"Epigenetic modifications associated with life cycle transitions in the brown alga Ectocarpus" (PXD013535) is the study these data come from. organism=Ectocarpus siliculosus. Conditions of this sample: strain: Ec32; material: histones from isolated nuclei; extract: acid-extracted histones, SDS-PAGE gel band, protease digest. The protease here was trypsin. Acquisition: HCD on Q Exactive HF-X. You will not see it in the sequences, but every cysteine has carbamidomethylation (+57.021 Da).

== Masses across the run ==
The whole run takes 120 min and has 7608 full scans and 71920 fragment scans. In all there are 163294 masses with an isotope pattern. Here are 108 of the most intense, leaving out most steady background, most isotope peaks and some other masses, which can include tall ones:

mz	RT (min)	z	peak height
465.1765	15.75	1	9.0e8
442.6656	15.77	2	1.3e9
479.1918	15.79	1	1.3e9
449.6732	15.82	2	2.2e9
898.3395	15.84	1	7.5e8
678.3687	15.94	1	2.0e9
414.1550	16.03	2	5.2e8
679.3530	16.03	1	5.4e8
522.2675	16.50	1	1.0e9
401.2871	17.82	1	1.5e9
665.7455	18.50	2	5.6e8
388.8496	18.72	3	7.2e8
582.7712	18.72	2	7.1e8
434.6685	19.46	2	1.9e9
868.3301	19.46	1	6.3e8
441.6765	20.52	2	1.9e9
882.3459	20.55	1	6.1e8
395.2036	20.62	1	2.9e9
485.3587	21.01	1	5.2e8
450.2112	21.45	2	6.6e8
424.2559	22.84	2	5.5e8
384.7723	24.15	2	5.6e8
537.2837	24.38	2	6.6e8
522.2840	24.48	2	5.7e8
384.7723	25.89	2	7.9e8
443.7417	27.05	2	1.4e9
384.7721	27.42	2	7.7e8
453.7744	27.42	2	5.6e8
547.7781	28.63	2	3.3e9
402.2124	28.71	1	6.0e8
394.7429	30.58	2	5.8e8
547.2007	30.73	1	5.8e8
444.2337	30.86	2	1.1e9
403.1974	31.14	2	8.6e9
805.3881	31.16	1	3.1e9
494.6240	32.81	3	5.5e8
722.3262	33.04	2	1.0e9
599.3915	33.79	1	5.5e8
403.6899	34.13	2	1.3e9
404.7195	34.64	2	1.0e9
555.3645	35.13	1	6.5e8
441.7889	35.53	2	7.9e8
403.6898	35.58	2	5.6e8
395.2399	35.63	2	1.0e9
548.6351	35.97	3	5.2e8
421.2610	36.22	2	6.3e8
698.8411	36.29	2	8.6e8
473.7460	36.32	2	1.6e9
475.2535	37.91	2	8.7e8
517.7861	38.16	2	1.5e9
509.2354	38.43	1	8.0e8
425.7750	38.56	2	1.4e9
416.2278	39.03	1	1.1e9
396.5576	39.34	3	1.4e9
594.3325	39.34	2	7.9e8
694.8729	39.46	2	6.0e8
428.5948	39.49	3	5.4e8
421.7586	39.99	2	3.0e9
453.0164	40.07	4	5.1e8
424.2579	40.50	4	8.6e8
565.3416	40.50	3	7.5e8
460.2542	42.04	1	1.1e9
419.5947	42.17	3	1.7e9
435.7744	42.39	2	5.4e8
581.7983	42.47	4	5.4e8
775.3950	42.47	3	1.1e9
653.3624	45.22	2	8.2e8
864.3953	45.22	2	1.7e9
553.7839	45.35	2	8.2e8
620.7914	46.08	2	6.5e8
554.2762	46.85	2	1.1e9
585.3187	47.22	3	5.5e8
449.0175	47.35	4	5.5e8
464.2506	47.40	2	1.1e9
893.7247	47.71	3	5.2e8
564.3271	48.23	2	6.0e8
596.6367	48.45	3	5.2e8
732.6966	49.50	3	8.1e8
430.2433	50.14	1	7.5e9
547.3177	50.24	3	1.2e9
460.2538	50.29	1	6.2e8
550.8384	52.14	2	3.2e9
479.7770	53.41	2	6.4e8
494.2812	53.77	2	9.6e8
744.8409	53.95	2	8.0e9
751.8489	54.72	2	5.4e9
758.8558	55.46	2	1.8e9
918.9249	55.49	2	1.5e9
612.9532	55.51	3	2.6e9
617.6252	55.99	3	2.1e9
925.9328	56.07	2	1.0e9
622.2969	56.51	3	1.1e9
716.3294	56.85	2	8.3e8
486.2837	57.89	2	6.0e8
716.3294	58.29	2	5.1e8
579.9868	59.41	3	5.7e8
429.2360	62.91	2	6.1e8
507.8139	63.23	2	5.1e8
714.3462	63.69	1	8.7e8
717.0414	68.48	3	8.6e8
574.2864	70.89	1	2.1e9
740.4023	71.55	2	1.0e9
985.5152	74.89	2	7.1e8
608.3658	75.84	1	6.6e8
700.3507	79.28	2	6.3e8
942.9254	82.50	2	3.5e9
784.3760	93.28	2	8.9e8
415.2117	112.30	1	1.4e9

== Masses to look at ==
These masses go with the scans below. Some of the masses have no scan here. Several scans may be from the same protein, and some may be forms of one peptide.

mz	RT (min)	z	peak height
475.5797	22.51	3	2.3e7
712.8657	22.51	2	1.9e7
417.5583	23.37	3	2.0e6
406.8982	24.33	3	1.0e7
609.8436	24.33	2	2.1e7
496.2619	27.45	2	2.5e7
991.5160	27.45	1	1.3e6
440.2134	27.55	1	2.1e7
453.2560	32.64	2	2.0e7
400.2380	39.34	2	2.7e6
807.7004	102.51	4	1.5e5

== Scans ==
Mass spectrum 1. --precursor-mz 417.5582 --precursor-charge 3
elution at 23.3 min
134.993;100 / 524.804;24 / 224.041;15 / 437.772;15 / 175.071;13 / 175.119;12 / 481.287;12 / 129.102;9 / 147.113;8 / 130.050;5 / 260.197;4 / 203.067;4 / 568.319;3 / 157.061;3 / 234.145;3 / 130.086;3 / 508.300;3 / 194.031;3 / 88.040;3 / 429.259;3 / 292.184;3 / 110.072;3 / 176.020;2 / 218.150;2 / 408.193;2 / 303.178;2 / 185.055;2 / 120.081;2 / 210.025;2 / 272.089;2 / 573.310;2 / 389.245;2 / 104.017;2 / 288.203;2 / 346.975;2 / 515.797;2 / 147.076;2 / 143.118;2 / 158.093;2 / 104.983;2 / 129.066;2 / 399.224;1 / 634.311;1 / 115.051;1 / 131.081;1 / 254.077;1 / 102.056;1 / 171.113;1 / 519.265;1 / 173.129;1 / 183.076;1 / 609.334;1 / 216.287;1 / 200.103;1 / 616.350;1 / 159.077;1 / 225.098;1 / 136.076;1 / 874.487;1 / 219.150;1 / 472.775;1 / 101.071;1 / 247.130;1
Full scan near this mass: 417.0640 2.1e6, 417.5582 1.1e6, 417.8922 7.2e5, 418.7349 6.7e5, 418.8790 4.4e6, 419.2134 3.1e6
Fragment assignments: 175.119 is y1; 508.300 is y4; 389.245 is y6(2+); 437.772 is y7(2+); 481.287 is y8(2+); 524.804 is y9(2+); 568.319 is y10(2+); 203.067 is b2; 158.093 is y1-NH3; 429.259 is y7-NH3(2+); 472.775 is y8-NH3(2+); 515.797 is y9-H2O(2+); 185.055 is b2-H2O; 272.089 is b3-H2O; 88.040 is a1; 175.071 is a2; 110.072 is immonium H
Likeliest peptide: DSSSPLRPVHR (confidence 99%)

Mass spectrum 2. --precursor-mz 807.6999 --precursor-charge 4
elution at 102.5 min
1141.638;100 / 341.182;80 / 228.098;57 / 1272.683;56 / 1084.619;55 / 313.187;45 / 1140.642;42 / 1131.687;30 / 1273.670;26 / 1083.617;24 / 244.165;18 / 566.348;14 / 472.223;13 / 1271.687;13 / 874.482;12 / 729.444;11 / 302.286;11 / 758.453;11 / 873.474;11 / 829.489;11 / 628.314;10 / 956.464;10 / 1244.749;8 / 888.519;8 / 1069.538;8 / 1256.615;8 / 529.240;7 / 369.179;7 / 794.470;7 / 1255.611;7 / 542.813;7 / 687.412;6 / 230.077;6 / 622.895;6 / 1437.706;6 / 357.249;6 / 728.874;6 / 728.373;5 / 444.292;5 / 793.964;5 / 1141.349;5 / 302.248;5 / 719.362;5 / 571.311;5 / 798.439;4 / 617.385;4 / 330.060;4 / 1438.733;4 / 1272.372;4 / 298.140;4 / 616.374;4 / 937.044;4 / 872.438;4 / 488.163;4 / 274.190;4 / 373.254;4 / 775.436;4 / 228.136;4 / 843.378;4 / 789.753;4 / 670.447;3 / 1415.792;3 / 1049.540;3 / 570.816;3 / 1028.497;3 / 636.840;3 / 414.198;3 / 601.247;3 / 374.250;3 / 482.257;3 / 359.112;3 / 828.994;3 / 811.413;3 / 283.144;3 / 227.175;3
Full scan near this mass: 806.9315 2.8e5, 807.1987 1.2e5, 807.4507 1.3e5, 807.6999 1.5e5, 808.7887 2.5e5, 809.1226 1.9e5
Fragment assignments: 244.165 is y2; 357.249 is y3; 670.447 is y6; 1131.687 is y10; 566.348 is y10(2+); 1244.749 is y11; 622.895 is y11(2+); 729.444 is y14(2+); 793.964 is y15(2+); 829.489 is y16(2+); 230.077 is b2; 488.163 is b4; 601.247 is b5; 843.378 is b7; 956.464 is b8; 1069.538 is b9; 1255.611 is b11; 628.314 is b11(2+); 728.373 is b13(2+); 1437.706 is b13-H2O; 1438.733 is b13-NH3; 719.362 is b13-H2O(2+); 811.413 is b15-H2O(2+); 728.874 is b13(2+) iso1; 794.470 is y15(2+) iso1; 1256.615 is b11 iso1
Likeliest peptide: NDEELNKLLADVTIAEGGVLPNIHSILLPK isolated at M+2 (confidence 99%)

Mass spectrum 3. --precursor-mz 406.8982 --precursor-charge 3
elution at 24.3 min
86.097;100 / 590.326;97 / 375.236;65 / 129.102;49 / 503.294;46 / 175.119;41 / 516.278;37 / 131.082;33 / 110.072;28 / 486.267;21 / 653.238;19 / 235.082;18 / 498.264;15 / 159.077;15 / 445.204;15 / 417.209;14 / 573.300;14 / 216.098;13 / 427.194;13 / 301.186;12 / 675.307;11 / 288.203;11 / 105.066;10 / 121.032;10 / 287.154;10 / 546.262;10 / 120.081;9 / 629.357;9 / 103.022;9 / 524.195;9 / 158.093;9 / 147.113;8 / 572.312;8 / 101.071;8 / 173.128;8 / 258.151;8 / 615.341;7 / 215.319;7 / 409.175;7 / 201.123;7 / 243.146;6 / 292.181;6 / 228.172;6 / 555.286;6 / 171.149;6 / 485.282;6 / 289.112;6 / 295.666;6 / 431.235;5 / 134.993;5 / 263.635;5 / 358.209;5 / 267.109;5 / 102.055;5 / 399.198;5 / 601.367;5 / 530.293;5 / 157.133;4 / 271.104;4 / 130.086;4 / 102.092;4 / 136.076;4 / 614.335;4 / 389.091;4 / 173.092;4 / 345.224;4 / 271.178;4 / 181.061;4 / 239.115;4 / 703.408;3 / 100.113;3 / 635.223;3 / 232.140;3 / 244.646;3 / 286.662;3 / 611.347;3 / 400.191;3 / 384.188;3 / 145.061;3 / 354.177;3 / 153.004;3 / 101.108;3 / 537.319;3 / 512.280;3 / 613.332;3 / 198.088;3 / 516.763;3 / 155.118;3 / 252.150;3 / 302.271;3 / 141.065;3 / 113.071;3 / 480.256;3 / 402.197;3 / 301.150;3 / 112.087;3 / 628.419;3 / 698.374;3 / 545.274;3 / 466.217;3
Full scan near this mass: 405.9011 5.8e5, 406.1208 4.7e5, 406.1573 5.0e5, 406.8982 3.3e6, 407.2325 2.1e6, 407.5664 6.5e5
Fragment assignments: 175.119 is y1; 288.203 is y2; 375.236 is y3; 503.294 is y4; 252.150 is y4(2+); 590.326 is y5; 295.666 is y5(2+); 703.408 is y6; 228.172 is b2; 516.278 is b6; 629.357 is b7; 158.093 is y1-NH3; 271.178 is y2-NH3; 358.209 is y3-NH3; 485.282 is y4-H2O; 486.267 is y4-NH3; 243.146 is y4-H2O(2+); 572.312 is y5-H2O; 573.300 is y5-NH3; 286.662 is y5-H2O(2+); 287.154 is y5-NH3(2+); 498.264 is b6-H2O; 611.347 is b7-H2O; 601.367 is a7; 145.061 is internal-GS; 173.128 is internal-SI-CO; 198.088 is internal-SQ-H2O; 201.123 is internal-SI; 216.098 is internal-SQ; 289.112 is internal-GSGS; 86.097 is immonium L/I; 101.071 is immonium Q; 101.108 is immonium K; 112.087 is immonium R-NH3
Likeliest peptide: VKGSGSISQSLR (confidence 98%)

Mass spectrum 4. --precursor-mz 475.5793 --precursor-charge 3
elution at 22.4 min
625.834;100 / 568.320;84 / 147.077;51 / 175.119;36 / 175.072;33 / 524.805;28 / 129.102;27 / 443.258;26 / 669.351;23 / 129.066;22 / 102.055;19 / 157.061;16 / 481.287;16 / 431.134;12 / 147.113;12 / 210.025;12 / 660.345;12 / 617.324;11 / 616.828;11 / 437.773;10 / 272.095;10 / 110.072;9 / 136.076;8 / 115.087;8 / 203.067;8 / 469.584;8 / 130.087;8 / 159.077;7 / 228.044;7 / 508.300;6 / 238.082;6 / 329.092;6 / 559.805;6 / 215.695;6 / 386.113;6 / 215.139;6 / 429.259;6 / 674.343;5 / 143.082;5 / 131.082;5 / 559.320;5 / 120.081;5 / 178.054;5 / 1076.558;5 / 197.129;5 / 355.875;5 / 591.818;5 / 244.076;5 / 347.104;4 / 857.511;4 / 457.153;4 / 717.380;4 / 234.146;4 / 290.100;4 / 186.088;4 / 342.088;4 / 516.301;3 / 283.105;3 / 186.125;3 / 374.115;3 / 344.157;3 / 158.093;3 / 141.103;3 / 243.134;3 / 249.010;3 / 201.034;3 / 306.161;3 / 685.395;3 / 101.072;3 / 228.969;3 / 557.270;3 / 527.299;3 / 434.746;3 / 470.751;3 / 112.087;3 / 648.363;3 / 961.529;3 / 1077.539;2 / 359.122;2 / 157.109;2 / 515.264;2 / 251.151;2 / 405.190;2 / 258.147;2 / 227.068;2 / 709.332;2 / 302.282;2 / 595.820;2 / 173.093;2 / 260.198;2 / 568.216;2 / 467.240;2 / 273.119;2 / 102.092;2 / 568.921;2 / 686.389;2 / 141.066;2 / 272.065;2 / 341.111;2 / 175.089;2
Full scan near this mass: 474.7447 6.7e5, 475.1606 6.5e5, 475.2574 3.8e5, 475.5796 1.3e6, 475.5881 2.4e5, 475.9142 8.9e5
Against scan 1, the neutral mass is about 174.06 Da heavier. The peaks in common include scan 1's y1, y4, y7(2+), y8(2+), y9(2+) and y10(2+).
Fragment assignments: 175.119 is y1; 508.300 is y4; 437.773 is y7(2+); 481.287 is y8(2+); 524.805 is y9(2+); 568.320 is y10(2+); 625.834 is y11(2+); 669.351 is y12(2+); 175.072 is b2; 290.100 is b3; 157.109 is y1-H2O; 158.093 is y1-NH3; 857.511 is y7-NH3; 429.259 is y7-NH3(2+); 559.320 is y10-H2O(2+); 559.805 is y10-NH3(2+); 616.828 is y11-H2O(2+); 617.324 is y11-NH3(2+); 660.345 is y12-H2O(2+); 157.061 is b2-H2O; 359.122 is b4-H2O; 147.077 is a2; 197.129 is internal-PV; 203.067 is internal-SD; 110.072 is immonium H; 112.087 is immonium R-NH3
Likeliest peptide: SSDSSSPLRPVHR (confidence 99%)

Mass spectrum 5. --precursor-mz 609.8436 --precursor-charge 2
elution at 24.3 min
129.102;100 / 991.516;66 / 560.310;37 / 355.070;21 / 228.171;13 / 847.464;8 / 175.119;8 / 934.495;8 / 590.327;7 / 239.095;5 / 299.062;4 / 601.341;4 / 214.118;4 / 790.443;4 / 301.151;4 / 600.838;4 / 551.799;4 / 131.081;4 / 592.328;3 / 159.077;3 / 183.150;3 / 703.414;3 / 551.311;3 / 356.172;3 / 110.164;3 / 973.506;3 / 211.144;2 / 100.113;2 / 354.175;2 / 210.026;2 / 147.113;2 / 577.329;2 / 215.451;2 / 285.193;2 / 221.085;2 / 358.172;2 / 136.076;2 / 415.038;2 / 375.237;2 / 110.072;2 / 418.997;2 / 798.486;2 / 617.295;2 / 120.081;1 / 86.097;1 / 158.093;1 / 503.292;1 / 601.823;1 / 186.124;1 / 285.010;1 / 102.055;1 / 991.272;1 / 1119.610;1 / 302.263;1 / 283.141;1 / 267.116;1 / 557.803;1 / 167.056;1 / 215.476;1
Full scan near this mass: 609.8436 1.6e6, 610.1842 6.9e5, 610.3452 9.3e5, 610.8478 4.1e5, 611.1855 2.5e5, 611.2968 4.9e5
Same neutral mass as scan 3, in a different charge state and at about the same time. Shared peaks include that scan's b2, y1, y3, y4, y5 and y6.
Fragment assignments: 175.119 is y1; 375.237 is y3; 503.292 is y4; 590.327 is y5; 703.414 is y6; 790.443 is y7; 847.464 is y8; 934.495 is y9; 991.516 is y10; 1119.610 is y11; 560.310 is y11(2+); 228.171 is b2; 285.193 is b3; 158.093 is y1-NH3; 973.506 is y10-H2O; 551.799 is y11-NH3(2+); 211.144 is b2-NH3; 600.838 is precursor-H2O(2+); 186.124 is internal-KG; 86.097 is immonium L/I; 601.341 is precursor-H2O(2+) iso1
Likeliest peptide: VKGSGSISQSLR (confidence 99%)

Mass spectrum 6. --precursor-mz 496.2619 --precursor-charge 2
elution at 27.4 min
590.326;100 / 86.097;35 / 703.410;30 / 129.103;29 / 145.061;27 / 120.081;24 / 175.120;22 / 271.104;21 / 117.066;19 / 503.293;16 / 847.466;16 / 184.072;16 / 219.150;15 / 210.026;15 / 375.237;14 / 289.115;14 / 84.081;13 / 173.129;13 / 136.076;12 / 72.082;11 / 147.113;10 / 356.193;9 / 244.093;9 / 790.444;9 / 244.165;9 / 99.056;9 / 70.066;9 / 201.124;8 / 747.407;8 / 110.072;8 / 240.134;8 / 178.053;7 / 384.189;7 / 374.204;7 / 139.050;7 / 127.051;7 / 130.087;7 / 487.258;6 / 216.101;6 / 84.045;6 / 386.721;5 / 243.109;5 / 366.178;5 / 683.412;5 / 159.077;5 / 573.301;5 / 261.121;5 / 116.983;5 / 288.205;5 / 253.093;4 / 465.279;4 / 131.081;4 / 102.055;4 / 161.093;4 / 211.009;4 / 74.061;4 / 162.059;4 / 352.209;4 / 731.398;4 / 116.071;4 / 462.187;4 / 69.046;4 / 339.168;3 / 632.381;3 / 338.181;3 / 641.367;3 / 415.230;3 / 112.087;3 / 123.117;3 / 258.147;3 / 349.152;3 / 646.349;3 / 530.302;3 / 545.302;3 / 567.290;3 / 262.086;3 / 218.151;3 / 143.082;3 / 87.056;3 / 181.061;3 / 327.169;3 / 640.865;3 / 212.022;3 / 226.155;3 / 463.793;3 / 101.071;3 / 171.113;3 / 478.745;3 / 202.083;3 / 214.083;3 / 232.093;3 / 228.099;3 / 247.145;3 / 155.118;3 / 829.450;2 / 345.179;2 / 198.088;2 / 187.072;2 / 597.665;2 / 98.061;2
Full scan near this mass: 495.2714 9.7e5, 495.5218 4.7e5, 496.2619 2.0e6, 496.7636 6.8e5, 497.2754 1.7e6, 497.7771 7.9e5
Against scan 5, this peptide measures about 227.16 Da lighter. Shared peaks include scan 5's y1, y3, y4, y5, y6, y7 and y8.
Fragment assignments: 175.120 is y1; 288.205 is y2; 375.237 is y3; 503.293 is y4; 590.326 is y5; 703.410 is y6; 352.209 is y6(2+); 790.444 is y7; 847.466 is y8; 145.061 is b2; 202.083 is b3; 289.115 is b4; 573.301 is y5-NH3; 386.721 is y7-H2O(2+); 829.450 is y8-H2O; 415.230 is y8-H2O(2+); 127.051 is b2-H2O; 184.072 is b3-H2O; 271.104 is b4-H2O; 384.189 is b5-H2O; 117.066 is a2; 261.121 is a4; 487.258 is precursor-H2O(2+); 173.129 is internal-SI-CO; 198.088 is internal-SQ-H2O; 201.124 is internal-SI; 214.083 is internal-SGS-H2O; 216.101 is internal-SQ; 232.093 is internal-SGS; 240.134 is internal-GSI-H2O; 258.147 is internal-GSI; 345.179 is internal-SGSI; 84.045 is immonium Q-NH3; 86.097 is immonium L/I; 101.071 is immonium Q; 112.087 is immonium R-NH3
Likeliest peptide: GSGSISQSLR (confidence 99%)

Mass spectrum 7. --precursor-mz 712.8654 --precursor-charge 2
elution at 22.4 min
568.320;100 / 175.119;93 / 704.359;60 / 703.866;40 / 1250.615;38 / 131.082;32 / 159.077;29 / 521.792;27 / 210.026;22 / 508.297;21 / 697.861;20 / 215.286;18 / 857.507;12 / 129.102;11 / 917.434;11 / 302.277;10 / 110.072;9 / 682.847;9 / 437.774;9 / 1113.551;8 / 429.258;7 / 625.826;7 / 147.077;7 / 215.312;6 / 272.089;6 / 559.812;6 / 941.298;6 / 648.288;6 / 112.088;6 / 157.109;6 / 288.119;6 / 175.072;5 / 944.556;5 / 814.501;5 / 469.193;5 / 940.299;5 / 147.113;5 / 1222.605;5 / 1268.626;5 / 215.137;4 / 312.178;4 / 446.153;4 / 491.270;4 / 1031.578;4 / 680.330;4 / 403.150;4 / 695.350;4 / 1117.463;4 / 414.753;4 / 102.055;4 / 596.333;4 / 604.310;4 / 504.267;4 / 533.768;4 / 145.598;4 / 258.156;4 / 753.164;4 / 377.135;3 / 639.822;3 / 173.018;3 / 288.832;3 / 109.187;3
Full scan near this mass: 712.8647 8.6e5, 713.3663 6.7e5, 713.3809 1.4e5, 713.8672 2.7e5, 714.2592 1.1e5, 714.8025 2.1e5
The same neutral mass as scan 4, at another charge and at about the same time. Shared peaks include scan 4's b2, y1, y4, y7(2+), y10(2+) and y11(2+).
Fragment assignments: 175.119 is y1; 312.178 is y2; 508.297 is y4; 437.774 is y7(2+); 568.320 is y10(2+); 625.826 is y11(2+); 175.072 is b2; 377.135 is b4; 917.434 is b9; 1113.551 is b11; 1250.615 is b12; 157.109 is y1-H2O; 491.270 is y4-NH3; 857.507 is y7-NH3; 429.258 is y7-NH3(2+); 944.556 is y8-NH3; 1031.578 is y9-NH3; 559.812 is y10-NH3(2+); 272.089 is b3-H2O; 446.153 is b5-H2O; 147.077 is a2; 703.866 is precursor-H2O(2+); 704.359 is precursor-NH3(2+); 110.072 is immonium H; 112.088 is immonium R-NH3
Likeliest peptide: SSDSSSPLRPVHR (confidence 99%)

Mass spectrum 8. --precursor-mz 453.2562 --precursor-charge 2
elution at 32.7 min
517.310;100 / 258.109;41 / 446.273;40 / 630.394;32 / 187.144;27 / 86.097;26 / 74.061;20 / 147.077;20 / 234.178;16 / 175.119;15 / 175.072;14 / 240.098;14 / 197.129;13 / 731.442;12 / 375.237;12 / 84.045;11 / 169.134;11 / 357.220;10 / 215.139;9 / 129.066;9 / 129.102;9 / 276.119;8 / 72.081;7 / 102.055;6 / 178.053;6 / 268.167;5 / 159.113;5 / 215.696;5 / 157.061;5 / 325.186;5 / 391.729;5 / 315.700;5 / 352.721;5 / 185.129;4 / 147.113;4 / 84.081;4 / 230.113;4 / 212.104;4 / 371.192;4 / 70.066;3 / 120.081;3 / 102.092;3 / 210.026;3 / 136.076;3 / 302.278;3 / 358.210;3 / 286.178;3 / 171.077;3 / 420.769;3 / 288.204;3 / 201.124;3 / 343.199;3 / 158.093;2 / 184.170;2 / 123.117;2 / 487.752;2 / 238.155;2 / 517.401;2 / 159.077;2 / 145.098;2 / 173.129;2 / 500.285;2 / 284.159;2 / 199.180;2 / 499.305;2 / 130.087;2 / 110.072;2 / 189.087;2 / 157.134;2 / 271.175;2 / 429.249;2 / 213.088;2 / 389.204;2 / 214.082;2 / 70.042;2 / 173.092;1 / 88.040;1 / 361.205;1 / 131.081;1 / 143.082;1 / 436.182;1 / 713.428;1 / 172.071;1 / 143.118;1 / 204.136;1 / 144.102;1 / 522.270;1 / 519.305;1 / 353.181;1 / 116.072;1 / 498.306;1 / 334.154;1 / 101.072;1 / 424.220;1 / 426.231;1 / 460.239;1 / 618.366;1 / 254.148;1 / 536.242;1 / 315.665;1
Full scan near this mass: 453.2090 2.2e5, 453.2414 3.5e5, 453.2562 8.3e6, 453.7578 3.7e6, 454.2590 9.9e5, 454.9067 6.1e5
Fragment assignments: 175.119 is y1; 288.204 is y2; 375.237 is y3; 446.273 is y4; 517.310 is y5; 630.394 is y6; 315.700 is y6(2+); 731.442 is y7; 175.072 is b2; 276.119 is b3; 389.204 is b4; 460.239 is b5; 158.093 is y1-NH3; 271.175 is y2-NH3; 358.210 is y3-NH3; 429.249 is y4-NH3; 499.305 is y5-H2O; 500.285 is y5-NH3; 713.428 is y7-H2O; 157.061 is b2-H2O; 258.109 is b3-H2O; 371.192 is b4-H2O; 147.077 is a2; 131.081 is internal-AS-CO; 143.082 is internal-AA; 157.134 is internal-LA-CO; 159.077 is internal-AS; 171.077 is internal-ST-H2O; 173.129 is internal-SI-CO; 185.129 is internal-LA; 187.144 is internal-TL-CO; 189.087 is internal-ST; 197.129 is internal-TL-H2O; 201.124 is internal-SI; 212.104 is internal-AAS-H2O; 215.139 is internal-TL; 230.113 is internal-AAS; 268.167 is internal-TLA-H2O; 286.178 is internal-TLA; 343.199 is internal-LAAS; 74.061 is immonium T; 86.097 is immonium L/I
Likeliest peptide: SSTLAASIR (confidence 99%)

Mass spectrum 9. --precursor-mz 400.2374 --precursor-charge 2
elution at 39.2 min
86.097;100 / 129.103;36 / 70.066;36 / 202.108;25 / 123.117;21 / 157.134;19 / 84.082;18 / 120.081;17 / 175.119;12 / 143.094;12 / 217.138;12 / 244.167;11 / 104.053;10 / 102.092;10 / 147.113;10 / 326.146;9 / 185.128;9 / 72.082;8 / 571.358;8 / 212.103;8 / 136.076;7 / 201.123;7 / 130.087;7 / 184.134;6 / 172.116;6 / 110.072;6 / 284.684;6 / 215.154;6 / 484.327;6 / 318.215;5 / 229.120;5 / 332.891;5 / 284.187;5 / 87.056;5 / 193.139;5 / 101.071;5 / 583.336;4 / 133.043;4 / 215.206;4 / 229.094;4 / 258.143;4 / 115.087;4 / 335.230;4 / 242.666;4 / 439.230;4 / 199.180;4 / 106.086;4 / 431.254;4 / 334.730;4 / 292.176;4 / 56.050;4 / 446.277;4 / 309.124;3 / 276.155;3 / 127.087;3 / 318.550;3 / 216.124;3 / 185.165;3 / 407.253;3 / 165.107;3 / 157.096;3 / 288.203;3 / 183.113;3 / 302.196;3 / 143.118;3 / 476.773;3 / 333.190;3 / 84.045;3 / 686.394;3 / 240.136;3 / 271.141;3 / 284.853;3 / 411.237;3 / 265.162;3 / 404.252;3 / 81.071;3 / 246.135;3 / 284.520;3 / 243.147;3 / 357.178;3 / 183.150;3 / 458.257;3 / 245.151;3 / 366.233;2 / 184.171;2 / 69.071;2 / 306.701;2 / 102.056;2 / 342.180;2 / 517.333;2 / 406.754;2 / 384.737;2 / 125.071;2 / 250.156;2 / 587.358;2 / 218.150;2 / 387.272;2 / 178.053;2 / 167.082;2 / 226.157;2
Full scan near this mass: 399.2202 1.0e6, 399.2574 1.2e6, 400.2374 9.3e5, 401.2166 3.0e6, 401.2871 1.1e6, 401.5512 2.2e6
Fragment assignments: 175.119 is y1; 288.203 is y2; 387.272 is y3; 484.327 is y4; 242.666 is y4(2+); 571.358 is y5; 686.394 is y6; 229.120 is b2; 201.123 is a2; 70.066 is immonium P; 72.082 is immonium V; 86.097 is immonium L/I
Likeliest peptide: LDSPVLR (confidence 99%)

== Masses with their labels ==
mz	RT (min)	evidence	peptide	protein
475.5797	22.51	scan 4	SSDSSSPLRPVHR	Histone H2A (D8LEZ8)
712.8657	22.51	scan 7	SSDSSSPLRPVHR	Histone H2A (D8LEZ8)
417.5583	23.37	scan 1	DSSSPLRPVHR	Histone H2A (D8LEZ8)
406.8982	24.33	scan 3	VKGSGSISQSLR	Histone H2A (D8LEZ8)
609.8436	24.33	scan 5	VKGSGSISQSLR	Histone H2A (D8LEZ8)
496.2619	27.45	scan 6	GSGSISQSLR	Histone H2A (D8LEZ8)
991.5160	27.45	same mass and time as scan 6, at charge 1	GSGSISQSLR	Histone H2A (D8LEZ8)
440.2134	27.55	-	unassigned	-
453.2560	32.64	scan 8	SSTLAASIR	Histone H2A (D8LEZ8)
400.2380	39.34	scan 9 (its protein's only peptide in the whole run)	LDSPVLR	Uncharacterized protein (D7G246) (rests on one peptide)
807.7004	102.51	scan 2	NDEELNKLLADVTIAEGGVLPNIHSILLPK isolated at M+2	Histone H2A (D8LEZ8)

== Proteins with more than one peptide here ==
- Scans 1, 2, 3, 4, 5, 6, 7 and 8: 6 peptides of Histone H2A (Esi_0014_0160, D8LEZ8). These scans cover residues 9-30, 45-56 and 125-154 of its 166 residues.